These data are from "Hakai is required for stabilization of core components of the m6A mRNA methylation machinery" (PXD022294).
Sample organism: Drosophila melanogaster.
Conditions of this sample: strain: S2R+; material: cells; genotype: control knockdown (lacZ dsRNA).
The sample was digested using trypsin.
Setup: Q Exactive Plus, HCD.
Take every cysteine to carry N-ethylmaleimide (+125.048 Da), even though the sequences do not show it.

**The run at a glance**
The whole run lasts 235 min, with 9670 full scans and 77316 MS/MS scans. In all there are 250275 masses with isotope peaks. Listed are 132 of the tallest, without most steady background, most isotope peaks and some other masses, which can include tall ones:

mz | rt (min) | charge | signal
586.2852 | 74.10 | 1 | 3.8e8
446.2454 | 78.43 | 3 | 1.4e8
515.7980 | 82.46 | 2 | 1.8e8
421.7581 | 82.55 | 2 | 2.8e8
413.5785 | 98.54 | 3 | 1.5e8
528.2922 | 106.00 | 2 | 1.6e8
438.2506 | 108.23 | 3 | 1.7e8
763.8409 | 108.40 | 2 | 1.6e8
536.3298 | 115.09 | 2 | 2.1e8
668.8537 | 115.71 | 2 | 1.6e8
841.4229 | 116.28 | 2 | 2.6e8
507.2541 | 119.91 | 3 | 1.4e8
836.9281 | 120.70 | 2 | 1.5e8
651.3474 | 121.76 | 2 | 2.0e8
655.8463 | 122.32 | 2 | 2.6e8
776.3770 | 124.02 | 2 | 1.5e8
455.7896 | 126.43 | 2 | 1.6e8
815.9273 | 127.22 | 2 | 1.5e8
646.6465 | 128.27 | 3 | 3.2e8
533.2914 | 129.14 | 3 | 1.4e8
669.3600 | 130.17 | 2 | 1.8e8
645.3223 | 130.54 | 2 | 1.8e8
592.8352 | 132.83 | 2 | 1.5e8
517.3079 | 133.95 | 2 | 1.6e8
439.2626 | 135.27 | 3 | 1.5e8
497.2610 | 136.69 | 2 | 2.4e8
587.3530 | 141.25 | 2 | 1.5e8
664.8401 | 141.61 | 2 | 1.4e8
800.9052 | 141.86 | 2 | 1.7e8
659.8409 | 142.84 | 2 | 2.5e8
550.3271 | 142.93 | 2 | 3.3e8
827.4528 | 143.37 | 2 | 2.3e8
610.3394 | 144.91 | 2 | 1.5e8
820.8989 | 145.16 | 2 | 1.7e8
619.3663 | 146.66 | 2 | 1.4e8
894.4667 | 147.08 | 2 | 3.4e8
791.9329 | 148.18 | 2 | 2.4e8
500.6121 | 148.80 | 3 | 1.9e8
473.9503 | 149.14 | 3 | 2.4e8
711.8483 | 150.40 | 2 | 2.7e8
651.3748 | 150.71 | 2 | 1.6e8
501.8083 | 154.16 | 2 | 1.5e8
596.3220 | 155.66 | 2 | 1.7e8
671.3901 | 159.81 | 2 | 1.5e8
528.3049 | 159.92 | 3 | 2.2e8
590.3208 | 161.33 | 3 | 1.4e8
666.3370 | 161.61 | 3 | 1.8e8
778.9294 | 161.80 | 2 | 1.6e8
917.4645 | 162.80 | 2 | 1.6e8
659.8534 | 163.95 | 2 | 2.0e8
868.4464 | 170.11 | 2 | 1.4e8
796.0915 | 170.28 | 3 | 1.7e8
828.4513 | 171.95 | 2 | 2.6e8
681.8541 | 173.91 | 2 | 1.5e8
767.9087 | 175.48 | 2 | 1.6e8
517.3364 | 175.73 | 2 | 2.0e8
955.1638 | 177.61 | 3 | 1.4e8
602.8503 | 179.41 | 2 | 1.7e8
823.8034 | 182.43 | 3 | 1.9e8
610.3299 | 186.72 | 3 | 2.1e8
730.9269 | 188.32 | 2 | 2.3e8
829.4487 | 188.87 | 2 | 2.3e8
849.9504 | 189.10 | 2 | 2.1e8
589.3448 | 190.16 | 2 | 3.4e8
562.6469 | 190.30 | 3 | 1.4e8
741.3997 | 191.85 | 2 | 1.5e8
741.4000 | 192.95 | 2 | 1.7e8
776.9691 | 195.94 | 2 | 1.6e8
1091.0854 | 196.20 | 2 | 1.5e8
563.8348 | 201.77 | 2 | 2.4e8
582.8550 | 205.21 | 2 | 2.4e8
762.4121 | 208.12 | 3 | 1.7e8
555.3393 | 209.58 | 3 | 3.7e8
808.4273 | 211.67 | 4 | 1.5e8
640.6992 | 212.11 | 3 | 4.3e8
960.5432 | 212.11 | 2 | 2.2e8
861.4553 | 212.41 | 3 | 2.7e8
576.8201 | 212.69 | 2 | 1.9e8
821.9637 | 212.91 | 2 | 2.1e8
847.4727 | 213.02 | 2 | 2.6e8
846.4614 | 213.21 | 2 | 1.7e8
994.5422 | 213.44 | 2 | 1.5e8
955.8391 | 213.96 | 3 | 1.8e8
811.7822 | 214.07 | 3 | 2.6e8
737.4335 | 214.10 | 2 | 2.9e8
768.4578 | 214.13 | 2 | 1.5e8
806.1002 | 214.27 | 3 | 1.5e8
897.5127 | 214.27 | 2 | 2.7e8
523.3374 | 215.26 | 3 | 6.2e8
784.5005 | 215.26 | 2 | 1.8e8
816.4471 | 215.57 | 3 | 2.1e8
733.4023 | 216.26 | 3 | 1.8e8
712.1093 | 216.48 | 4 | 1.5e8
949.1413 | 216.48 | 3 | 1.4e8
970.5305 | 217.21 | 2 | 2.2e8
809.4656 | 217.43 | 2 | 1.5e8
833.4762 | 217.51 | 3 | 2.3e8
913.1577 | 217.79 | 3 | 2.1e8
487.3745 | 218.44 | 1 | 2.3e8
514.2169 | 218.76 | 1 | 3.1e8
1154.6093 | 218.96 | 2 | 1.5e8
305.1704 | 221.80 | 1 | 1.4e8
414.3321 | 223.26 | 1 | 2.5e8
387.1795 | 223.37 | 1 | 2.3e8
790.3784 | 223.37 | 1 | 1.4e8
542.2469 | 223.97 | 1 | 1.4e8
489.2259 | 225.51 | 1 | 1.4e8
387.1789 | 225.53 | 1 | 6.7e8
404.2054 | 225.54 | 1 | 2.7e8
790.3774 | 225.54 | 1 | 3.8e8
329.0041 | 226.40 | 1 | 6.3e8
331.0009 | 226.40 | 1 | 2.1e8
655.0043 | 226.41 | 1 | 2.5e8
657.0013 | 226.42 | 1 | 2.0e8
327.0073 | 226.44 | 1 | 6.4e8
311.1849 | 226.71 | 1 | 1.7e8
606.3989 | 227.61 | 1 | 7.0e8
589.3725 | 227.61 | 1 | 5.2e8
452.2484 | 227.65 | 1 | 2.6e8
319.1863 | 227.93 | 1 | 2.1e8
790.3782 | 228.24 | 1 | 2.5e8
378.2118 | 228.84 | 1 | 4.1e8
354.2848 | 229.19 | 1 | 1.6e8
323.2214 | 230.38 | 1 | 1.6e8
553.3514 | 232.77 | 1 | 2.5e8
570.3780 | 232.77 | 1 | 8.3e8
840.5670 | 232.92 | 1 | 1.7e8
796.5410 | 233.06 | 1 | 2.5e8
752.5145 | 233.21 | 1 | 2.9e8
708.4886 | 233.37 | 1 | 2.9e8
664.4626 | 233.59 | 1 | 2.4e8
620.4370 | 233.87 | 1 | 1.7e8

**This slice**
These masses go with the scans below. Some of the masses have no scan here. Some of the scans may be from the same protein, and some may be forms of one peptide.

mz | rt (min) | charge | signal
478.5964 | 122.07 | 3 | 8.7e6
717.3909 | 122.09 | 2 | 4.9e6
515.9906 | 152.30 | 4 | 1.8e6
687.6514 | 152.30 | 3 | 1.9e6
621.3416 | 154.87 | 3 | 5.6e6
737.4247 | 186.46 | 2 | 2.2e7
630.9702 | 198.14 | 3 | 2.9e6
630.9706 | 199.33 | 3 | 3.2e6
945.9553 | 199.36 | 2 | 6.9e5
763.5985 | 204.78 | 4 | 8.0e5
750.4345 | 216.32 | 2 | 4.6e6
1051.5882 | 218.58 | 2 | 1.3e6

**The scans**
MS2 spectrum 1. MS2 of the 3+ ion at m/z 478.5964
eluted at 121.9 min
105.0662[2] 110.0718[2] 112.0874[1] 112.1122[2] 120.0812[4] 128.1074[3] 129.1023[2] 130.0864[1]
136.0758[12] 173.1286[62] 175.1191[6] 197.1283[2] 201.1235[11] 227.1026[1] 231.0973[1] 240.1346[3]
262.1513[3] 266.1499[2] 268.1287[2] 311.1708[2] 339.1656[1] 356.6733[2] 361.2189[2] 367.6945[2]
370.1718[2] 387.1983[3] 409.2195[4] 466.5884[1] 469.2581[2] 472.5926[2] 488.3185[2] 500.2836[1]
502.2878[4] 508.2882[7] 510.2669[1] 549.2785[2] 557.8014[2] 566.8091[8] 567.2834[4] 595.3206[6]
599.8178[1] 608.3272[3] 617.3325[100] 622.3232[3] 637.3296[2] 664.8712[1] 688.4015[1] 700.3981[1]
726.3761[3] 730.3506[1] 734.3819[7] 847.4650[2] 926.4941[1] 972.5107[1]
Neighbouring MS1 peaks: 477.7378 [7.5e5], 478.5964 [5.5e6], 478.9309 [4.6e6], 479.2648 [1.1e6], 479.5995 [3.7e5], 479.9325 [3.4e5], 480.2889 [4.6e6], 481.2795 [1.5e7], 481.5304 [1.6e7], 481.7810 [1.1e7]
What each peak is: 175.12 [y1 +R]; 262.15 [y2 +S]; 361.22 [y3 +V]; 508.29 [y4 +F]; 637.33 [y5 +E]; 734.38 [y6 +P]; 367.69 [y6^2]; 847.47 [y7 +L]; 502.29 [y8^2 +R]; 566.81 [y9^2 +E]; 617.33 [y10^2 +T]; 201.12 [b2 +SI]; 700.40 [b6]; 926.49 [b8 +PE]; 557.80 [y9-H2O^2]; 608.33 [y10-H2O^2]; 664.87 [y11-H2O^2]; 173.13 [a2]; 472.59 [prec-H2O^3]; 227.10 [internal-PE]; 231.10 [internal-TE]; 387.20 [internal-TER]; 500.28 [internal-ITER]; 112.09 [immonium R-NH3]; 120.08 [immonium F]
Candidates:
1. SITERLPEFVSR (99%)

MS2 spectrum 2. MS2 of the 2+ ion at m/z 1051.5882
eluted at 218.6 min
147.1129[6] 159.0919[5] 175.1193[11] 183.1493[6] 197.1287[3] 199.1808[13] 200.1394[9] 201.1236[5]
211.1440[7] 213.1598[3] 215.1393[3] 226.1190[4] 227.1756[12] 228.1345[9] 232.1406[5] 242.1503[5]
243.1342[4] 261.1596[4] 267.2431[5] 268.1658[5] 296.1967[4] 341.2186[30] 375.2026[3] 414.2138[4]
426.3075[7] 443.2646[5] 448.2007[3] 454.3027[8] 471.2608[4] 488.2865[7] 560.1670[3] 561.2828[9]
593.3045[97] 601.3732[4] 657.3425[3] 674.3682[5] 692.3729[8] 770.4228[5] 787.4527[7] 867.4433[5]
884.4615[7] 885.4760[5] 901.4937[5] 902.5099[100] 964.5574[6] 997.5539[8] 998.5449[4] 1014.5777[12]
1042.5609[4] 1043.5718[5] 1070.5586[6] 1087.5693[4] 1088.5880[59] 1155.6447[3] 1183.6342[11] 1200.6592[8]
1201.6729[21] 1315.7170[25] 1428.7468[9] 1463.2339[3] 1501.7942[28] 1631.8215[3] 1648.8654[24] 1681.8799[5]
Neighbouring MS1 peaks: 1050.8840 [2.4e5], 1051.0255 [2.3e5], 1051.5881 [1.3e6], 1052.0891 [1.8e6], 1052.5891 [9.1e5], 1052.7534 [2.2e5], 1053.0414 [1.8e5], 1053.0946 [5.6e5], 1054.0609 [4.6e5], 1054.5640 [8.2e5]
What each peak is: 175.12 [y1 +R]; 232.14 [y2 +G]; 593.30 [y5 +PTY]; 692.37 [y6 +V]; 902.51 [y8 +PL]; 1088.59 [y9 +W]; 1201.67 [y10 +L]; 1315.72 [y11 +N]; 1501.79 [y12 +W]; 1648.87 [y13 +F]; 227.18 [b2 +LL]; 341.22 [b3 +N]; 454.30 [b4 +I]; 601.37 [b5 +F]; 787.45 [b6 +W]; 901.49 [b7 +N]; 1014.58 [b8 +L]; 1200.66 [b9 +W]; 674.37 [y6-H2O]; 885.48 [y8-NH3]; 770.42 [b6-NH3]; 884.46 [b7-NH3]; 997.55 [b8-NH3]; 1183.63 [b9-NH3]; 199.18 [a2]; 426.31 [a4]; 183.15 [internal-PL-CO]; 197.13 [internal-VP]; 200.14 [internal-LN-CO]; 211.14 [internal-PL]; 213.16 [internal-LV]; 228.13 [internal-LN]; 261.16 [internal-IF]; 375.20 [internal-NIF]; 414.21 [internal-WNL]; 448.20 [internal-FWN]; 488.29 [internal-LNIF]; 561.28 [internal-NIFW]; 159.09 [immonium W]
Candidates:
1. LLNIFWNLWPLVPTYGR (90%)

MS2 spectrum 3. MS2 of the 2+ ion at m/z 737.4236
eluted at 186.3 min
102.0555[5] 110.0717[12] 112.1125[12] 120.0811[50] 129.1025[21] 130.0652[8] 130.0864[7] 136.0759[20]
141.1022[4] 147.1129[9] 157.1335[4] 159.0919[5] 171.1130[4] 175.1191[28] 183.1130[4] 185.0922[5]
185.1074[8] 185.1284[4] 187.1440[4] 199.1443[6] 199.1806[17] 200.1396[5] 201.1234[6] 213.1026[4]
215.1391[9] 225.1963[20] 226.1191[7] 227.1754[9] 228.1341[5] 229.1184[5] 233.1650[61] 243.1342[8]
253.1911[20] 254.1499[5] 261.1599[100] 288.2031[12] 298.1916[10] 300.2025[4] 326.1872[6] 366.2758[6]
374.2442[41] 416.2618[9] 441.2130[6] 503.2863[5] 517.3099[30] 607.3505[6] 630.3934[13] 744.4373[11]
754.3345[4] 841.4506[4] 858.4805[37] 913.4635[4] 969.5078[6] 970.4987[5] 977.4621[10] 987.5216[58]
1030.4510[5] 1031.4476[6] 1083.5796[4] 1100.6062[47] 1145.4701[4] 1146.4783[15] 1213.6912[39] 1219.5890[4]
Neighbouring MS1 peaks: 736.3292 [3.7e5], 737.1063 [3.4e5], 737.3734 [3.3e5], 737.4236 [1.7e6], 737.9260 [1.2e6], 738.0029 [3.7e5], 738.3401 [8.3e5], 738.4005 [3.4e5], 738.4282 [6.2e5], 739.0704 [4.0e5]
What each peak is: 175.12 [y1 +R]; 288.20 [y2 +L]; 416.26 [y3 +Q]; 517.31 [y4 +T]; 630.39 [y5 +I]; 744.44 [y6 +N]; 858.48 [y7 +N]; 987.52 [y8 +E]; 1100.61 [y9 +L]; 1213.69 [y10 +L]; 607.35 [y10^2]; 261.16 [b2 +IF]; 374.24 [b3 +L]; 841.45 [y7-NH3]; 969.51 [y8-H2O]; 970.50 [y8-NH3]; 1083.58 [y9-NH3]; 233.17 [a2]; 187.14 [internal-IT-CO]; 199.18 [internal-LL-CO]; 200.14 [internal-NI-CO]; 215.14 [internal-IT]; 227.18 [internal-LL]; 228.13 [internal-NI]; 243.13 [internal-LE]; 503.29 [internal-FLLE]; 102.06 [immonium E]; 120.08 [immonium F]
Candidates:
1. IFLLENNITQLR (99%)

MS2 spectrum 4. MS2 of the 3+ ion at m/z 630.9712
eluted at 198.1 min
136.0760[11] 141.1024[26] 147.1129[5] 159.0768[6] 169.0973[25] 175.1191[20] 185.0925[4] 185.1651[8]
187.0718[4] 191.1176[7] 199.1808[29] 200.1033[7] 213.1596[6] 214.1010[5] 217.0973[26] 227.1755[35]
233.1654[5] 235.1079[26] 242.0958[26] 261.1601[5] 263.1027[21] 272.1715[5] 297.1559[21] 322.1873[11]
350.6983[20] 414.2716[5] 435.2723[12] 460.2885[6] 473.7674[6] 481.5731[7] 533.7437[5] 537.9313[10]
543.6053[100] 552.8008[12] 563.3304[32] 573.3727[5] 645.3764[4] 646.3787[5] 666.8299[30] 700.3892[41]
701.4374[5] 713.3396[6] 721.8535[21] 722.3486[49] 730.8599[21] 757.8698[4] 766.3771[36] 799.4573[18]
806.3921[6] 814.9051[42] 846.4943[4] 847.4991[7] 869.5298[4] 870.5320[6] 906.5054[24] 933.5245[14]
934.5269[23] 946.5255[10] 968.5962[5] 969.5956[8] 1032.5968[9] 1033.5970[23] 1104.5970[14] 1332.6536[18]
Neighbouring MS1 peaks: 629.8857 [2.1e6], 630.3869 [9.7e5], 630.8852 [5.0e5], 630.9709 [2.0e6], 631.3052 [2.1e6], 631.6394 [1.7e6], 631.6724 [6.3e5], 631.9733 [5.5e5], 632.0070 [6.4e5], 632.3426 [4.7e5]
What each peak is: 175.12 [y1 +R]; 322.19 [y2 +F]; 435.27 [y3 +I]; 563.33 [y4 +Q]; 700.39 [y5 +H]; 350.70 [y5^2]; 799.46 [y6 +V]; 946.53 [y7 +F]; 473.77 [y7^2]; 1104.60 [y9 +GT]; 552.80 [y9^2]; 1332.65 [y10 +C]; 666.83 [y10^2]; 730.86 [y11^2 +Q]; 766.38 [y12^2 +A]; 814.91 [y13^2 +P]; 543.61 [y13^3]; 263.10 [b2 +FD]; 721.85 [y11-H2O^2]; 722.35 [y11-NH3^2]; 757.87 [y12-NH3^2]; 806.39 [y13-NH3^2]; 235.11 [a2]; 141.10 [internal-PA-CO]; 159.08 [internal-GT]; 169.10 [internal-PA]; 200.10 [internal-AQ]; 233.17 [internal-IF-CO]; 261.16 [internal-IF]; 297.16 [internal-PAQ]
Candidates:
1. FDPAQCGTFVHQIFR (99%)

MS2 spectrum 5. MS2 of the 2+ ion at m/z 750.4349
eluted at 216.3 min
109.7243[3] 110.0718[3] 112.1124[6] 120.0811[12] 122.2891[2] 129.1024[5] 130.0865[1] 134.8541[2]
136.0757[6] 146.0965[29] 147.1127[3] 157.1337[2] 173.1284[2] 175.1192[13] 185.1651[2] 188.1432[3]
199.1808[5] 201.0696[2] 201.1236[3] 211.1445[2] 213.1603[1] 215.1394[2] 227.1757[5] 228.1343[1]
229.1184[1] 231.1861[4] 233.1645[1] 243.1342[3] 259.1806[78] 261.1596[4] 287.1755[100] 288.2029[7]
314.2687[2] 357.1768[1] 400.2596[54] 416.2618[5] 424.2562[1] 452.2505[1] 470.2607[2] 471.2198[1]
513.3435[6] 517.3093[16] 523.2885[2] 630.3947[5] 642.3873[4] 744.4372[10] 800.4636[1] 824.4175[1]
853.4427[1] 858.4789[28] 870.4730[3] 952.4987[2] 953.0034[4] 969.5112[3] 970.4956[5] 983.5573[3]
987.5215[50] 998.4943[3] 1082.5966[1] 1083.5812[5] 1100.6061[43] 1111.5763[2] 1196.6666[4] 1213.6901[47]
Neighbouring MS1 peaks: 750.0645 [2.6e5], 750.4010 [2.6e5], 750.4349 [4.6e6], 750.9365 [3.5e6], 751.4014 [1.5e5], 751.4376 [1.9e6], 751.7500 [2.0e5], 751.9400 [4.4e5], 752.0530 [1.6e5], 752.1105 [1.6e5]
Relative to scan 3, the neutral mass is about 26.02 Da heavier. Recurring here: scan 3's y3, y4, y5, y6, y7, y8, y9 and y10. Shifted by that mass: scan 3's b2 to 287.18, b3 to 400.26.
What each peak is: 175.12 [y1 +R]; 288.20 [y2 +L]; 416.26 [y3 +Q]; 517.31 [y4 +T]; 630.39 [y5 +I]; 744.44 [y6 +N]; 858.48 [y7 +N]; 987.52 [y8 +E]; 1100.61 [y9 +L]; 1213.69 [y10 +L]; 287.18 [b2 +(+26)-IF]; 400.26 [b3 +L]; 513.34 [b4 +L]; 642.39 [b5 +E]; 870.47 [b7 +NN]; 983.56 [b8 +I]; 969.51 [y8-H2O]; 970.50 [y8-NH3]; 1082.60 [y9-H2O]; 1083.58 [y9-NH3]; 1196.67 [y10-NH3]; 853.44 [b7-NH3]; 112.11 [a1]; 259.18 [a2]; 199.18 [internal-LL-CO]; 215.14 [internal-IT]; 227.18 [internal-LL]; 228.13 [internal-NI]; 233.16 [internal-FL-CO]; 243.13 [internal-LE]; 261.16 [internal-FL]; 357.18 [internal-LEN]; 470.26 [internal-LLEN]; 471.22 [internal-LENN]; 120.08 [immonium F]
Candidates:
1. (+26)-IFLLENNITQLR (75%)

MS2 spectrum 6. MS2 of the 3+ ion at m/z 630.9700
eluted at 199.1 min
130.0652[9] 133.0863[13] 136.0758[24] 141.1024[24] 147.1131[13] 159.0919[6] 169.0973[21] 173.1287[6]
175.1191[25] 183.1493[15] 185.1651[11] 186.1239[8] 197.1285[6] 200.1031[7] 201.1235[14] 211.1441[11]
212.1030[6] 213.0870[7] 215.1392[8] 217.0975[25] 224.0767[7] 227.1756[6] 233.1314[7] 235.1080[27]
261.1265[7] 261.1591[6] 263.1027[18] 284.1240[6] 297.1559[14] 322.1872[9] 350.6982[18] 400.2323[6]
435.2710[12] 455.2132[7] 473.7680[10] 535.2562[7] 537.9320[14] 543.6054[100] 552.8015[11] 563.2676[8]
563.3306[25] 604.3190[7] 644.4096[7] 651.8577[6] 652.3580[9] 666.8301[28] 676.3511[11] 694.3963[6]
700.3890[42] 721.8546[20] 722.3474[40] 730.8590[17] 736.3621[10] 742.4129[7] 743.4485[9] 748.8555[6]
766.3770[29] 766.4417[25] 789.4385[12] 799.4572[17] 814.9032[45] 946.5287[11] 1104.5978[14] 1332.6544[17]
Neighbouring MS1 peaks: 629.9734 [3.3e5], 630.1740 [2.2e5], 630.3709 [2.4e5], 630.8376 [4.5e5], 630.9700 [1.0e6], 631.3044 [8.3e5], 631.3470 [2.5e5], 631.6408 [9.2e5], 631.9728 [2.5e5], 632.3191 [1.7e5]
Same precursor as scan 4. Recurring here: that scan's y9, y9^2, y10, y10^2, y11^2, y12^2, y13^2 and y13^3.
What each peak is: 175.12 [y1 +R]; 322.19 [y2 +F]; 435.27 [y3 +I]; 563.33 [y4 +Q]; 700.39 [y5 +H]; 350.70 [y5^2]; 799.46 [y6 +V]; 400.23 [y6^2]; 946.53 [y7 +F]; 473.77 [y7^2]; 1104.60 [y9 +GT]; 552.80 [y9^2]; 1332.65 [y10 +C]; 666.83 [y10^2]; 730.86 [y11^2 +Q]; 766.38 [y12^2 +A]; 814.90 [y13^2 +P]; 543.61 [y13^3]; 263.10 [b2 +FD]; 721.85 [y11-H2O^2]; 722.35 [y11-NH3^2]; 235.11 [a2]; 141.10 [internal-PA-CO]; 169.10 [internal-PA]; 200.10 [internal-AQ]; 213.09 [internal-DP]; 261.16 [internal-IF]; 284.12 [internal-DPA]; 297.16 [internal-PAQ]
Candidates:
1. FDPAQCGTFVHQIFR (99%)

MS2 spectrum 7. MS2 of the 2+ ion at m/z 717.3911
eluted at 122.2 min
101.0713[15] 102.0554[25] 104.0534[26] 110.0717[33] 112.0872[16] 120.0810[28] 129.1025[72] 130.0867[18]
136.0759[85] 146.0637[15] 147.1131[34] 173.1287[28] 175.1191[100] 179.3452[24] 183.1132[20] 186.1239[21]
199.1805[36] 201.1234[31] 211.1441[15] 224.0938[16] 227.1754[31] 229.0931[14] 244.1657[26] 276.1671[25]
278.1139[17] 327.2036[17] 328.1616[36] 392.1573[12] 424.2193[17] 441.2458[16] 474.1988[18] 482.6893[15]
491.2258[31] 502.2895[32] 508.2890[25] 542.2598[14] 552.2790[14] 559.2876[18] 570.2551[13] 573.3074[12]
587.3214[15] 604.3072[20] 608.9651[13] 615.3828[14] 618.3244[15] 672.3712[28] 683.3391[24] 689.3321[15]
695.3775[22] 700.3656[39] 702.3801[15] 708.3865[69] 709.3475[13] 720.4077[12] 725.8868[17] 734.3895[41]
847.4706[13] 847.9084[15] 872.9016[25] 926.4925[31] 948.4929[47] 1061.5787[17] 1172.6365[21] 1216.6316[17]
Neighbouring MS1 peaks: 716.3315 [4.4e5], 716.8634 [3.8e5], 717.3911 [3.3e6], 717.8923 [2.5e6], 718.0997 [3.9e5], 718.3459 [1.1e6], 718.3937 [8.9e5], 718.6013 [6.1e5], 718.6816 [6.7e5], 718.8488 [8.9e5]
Same neutral mass as scan 1, at another charge and at about the same time. The peaks in common include scan 1's b2, b8, y1, y4, y6, y7 and y8^2.
What each peak is: 175.12 [y1 +R]; 508.29 [y4 +FVS]; 734.39 [y6 +PE]; 847.47 [y7 +L]; 502.29 [y8^2 +R]; 201.12 [b2 +SI]; 587.32 [b5 +TER]; 926.49 [b8 +LPE]; 1172.64 [b10 +FV]; 1216.63 [y10-NH3]; 183.11 [b2-H2O]; 173.13 [a2]; 708.39 [prec-H2O^2]; 102.06 [immonium E]; 112.09 [immonium R-NH3]; 120.08 [immonium F]
Candidates:
1. SITERLPEFVSR (99%)

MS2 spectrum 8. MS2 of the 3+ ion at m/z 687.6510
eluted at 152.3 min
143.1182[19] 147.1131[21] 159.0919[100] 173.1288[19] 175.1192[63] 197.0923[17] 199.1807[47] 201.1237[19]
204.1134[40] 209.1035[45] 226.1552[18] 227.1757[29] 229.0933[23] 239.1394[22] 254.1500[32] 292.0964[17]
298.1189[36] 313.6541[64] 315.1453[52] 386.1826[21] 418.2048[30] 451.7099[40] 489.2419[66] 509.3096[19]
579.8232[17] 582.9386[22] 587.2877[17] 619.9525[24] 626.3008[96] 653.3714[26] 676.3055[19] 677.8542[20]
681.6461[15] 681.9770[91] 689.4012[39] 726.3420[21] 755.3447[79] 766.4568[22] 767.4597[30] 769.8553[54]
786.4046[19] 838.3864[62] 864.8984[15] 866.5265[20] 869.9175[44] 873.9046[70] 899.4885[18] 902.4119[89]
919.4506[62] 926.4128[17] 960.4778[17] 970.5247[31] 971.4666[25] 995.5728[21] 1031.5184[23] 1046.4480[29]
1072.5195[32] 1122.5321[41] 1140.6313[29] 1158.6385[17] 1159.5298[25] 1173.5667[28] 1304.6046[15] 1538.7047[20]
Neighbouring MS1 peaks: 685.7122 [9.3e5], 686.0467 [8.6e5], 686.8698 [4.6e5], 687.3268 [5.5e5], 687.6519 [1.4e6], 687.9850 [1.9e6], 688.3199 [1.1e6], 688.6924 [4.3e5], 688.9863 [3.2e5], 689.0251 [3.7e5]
What each peak is: 175.12 [y1 +R]; 418.20 [y3 +NE]; 489.24 [y4 +A]; 626.30 [y5 +H]; 313.65 [y5^2]; 755.34 [y6 +E]; 902.41 [y7 +F]; 451.71 [y7^2]; 1072.52 [y9 +GL]; 1173.57 [y10 +T]; 587.29 [y10^2]; 1304.60 [y11 +M]; 726.34 [y12^2 +F]; 1538.70 [y13 +S]; 769.86 [y13^2]; 838.39 [y14^2 +H]; 873.90 [y15^2 +A]; 582.94 [y15^3]; 315.15 [b2 +WQ]; 386.18 [b3 +A]; 1046.45 [b9]; 1159.53 [b10 +L]; 864.90 [y15-H2O^2]; 298.12 [b2-NH3]; 681.65 [prec-H2O^3]; 681.98 [prec-NH3^3]; 209.10 [internal-AH]; 159.09 [immonium W]
Candidates:
1. WQAHSFMTGLFEHANER (99%)

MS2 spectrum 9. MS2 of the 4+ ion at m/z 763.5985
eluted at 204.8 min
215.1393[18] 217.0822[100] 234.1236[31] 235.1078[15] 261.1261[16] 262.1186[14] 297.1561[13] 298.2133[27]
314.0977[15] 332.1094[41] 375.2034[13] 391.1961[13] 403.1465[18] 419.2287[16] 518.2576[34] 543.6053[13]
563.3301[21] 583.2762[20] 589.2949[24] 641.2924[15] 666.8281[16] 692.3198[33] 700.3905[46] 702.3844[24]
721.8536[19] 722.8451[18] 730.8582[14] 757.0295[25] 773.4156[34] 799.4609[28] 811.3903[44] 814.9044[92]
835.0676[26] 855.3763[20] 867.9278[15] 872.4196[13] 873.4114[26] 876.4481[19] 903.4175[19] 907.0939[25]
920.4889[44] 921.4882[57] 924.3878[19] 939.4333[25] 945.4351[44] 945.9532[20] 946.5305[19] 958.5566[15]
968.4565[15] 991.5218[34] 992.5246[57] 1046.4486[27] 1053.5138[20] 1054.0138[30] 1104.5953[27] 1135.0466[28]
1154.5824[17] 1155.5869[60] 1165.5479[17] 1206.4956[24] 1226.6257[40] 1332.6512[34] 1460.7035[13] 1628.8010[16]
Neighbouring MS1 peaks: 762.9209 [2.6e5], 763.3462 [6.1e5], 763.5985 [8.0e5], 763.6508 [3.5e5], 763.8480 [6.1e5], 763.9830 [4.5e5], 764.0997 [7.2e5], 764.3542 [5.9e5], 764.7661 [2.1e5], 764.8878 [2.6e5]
What each peak is: 563.33 [y4]; 700.39 [y5 +H]; 799.46 [y6 +V]; 946.53 [y7 +F]; 1104.60 [y9 +GT]; 1332.65 [y10 +C]; 666.83 [y10^2]; 1460.70 [y11 +Q]; 730.86 [y11^2]; 1628.80 [y13 +PA]; 814.90 [y13^2]; 543.61 [y13^3]; 872.42 [y14^2 +D]; 945.95 [y15^2 +F]; 1053.51 [y17^2 +SK]; 1135.05 [y18^2 +Y]; 757.03 [y18^3]; 811.39 [y19^3 +Y]; 835.07 [y20^3 +A]; 873.41 [y21^3 +D]; 907.09 [y22^3 +T]; 945.44 [y23^3 +D]; 217.08 [b2 +SE]; 332.11 [b3 +D]; 721.85 [y11-H2O^2]; 314.10 [b3-H2O]; 235.11 [internal-AY]; 297.16 [internal-PAQ]; 391.20 [internal-KFD]; 403.15 [internal-DTDA]; 1054.01 [y17^2 isotope]
Candidates:
1. SEDTDAYYSKFDPAQCGTFVHQIFR as its M+1 isotope (99%)

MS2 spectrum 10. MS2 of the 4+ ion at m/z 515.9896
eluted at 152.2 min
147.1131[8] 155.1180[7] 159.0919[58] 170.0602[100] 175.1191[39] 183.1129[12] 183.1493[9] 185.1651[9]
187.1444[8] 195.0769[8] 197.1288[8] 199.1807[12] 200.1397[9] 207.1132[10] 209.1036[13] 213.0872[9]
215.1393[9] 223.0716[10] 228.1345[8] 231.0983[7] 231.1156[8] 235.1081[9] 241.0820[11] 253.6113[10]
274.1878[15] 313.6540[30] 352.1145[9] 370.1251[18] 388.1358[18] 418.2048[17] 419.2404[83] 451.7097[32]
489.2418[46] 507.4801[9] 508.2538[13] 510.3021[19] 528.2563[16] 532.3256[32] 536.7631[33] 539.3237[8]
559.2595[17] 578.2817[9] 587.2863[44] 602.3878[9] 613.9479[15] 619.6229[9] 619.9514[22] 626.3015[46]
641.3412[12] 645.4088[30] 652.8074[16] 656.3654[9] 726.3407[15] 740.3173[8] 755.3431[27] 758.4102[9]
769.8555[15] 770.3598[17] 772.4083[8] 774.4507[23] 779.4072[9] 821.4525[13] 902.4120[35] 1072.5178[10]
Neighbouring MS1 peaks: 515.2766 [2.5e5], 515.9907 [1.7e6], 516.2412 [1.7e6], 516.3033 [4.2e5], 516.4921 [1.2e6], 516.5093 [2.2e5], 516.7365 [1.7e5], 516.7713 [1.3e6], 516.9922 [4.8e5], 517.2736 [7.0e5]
Same neutral mass as scan 8, at another charge and at about the same time. Recurring here: that scan's y5^2, y6, y7, y7^2, y9, y10^2, y12^2 and y13^2.
What each peak is: 175.12 [y1 +R]; 418.20 [y3 +NE]; 489.24 [y4 +A]; 626.30 [y5 +H]; 313.65 [y5^2]; 755.34 [y6 +E]; 902.41 [y7 +F]; 451.71 [y7^2]; 508.25 [y8^2 +L]; 1072.52 [y9 +G]; 536.76 [y9^2]; 587.29 [y10^2 +T]; 652.81 [y11^2 +M]; 726.34 [y12^2 +F]; 769.86 [y13^2 +S]; 559.26 [y14^3 +H]; 578.28 [y10-H2O^2]; 253.61 [b4-NH3^2]; 740.32 [b6-NH3]; 207.11 [internal-SF-CO]; 209.10 [internal-AH]; 235.11 [internal-SF]; 159.09 [immonium W]; 770.36 [y13^2 isotope]
Candidates:
1. WQAHSFMTGLFEHANER (99%)

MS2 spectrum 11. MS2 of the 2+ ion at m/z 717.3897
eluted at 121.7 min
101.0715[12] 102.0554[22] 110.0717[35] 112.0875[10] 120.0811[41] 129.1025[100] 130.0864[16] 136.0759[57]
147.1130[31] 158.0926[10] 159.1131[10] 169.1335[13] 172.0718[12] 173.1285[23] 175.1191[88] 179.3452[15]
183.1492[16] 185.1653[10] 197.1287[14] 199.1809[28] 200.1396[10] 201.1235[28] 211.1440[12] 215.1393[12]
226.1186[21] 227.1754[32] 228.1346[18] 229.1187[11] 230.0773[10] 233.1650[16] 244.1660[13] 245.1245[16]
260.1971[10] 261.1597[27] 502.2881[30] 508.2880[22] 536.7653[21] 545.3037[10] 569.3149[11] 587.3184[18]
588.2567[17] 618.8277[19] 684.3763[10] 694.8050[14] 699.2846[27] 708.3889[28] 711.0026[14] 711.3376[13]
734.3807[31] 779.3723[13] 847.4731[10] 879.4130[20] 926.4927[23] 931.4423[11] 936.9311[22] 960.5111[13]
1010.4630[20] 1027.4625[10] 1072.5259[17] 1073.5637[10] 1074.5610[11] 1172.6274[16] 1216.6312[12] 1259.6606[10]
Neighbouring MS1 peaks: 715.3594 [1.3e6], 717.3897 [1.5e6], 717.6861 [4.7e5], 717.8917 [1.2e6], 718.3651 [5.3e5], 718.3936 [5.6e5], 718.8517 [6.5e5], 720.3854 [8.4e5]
Same neutral mass as scan 1, in a different charge state and at about the same time. Shared peaks include scan 1's b2, b8, y1, y4, y6, y7 and y8^2.
What each peak is: 175.12 [y1 +R]; 508.29 [y4 +FVS]; 734.38 [y6 +PE]; 847.47 [y7 +L]; 502.29 [y8^2 +R]; 201.12 [b2 +SI]; 587.32 [b5 +TER]; 926.49 [b8 +LPE]; 1073.56 [b9 +F]; 1172.63 [b10 +V]; 1259.66 [b11 +S]; 158.09 [y1-NH3]; 245.12 [y2-NH3]; 1216.63 [y10-NH3]; 173.13 [a2]; 708.39 [prec-H2O^2]; 102.06 [immonium E]; 112.09 [immonium R-NH3]; 120.08 [immonium F]; 1074.56 [b9 isotope]
Candidates:
1. SITERLPEFVSR (99%)

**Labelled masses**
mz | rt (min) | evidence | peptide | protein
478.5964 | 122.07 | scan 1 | SITERLPEFVSR | poe
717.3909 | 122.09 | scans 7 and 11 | SITERLPEFVSR | poe
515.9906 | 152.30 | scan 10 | WQAHSFMTGLFEHANER | poe
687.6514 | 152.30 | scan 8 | WQAHSFMTGLFEHANER | poe
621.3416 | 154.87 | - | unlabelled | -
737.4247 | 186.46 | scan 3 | IFLLENNITQLR | poe
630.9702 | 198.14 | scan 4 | FDPAQCGTFVHQIFR | poe
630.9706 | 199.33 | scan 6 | FDPAQCGTFVHQIFR | poe
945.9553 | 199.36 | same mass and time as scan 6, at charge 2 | FDPAQCGTFVHQIFR | poe
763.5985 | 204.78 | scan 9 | SEDTDAYYSKFDPAQCGTFVHQIFR as its M+1 isotope | poe
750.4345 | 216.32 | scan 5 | (+26)-IFLLENNITQLR (uncertain) | poe, if the peptide is right
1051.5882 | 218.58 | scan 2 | LLNIFWNLWPLVPTYGR | poe

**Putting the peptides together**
- Scans 1, 2, 3, 4, 6, 7, 8, 9, 10 and 11: 6 peptides of Protein purity of essence (poe, Q9VLT5). These scans cover residues 3510-3534, 3547-3575, 3580-3596 and 3614-3625 of its 5322 residues. Scan 5 may belong here too.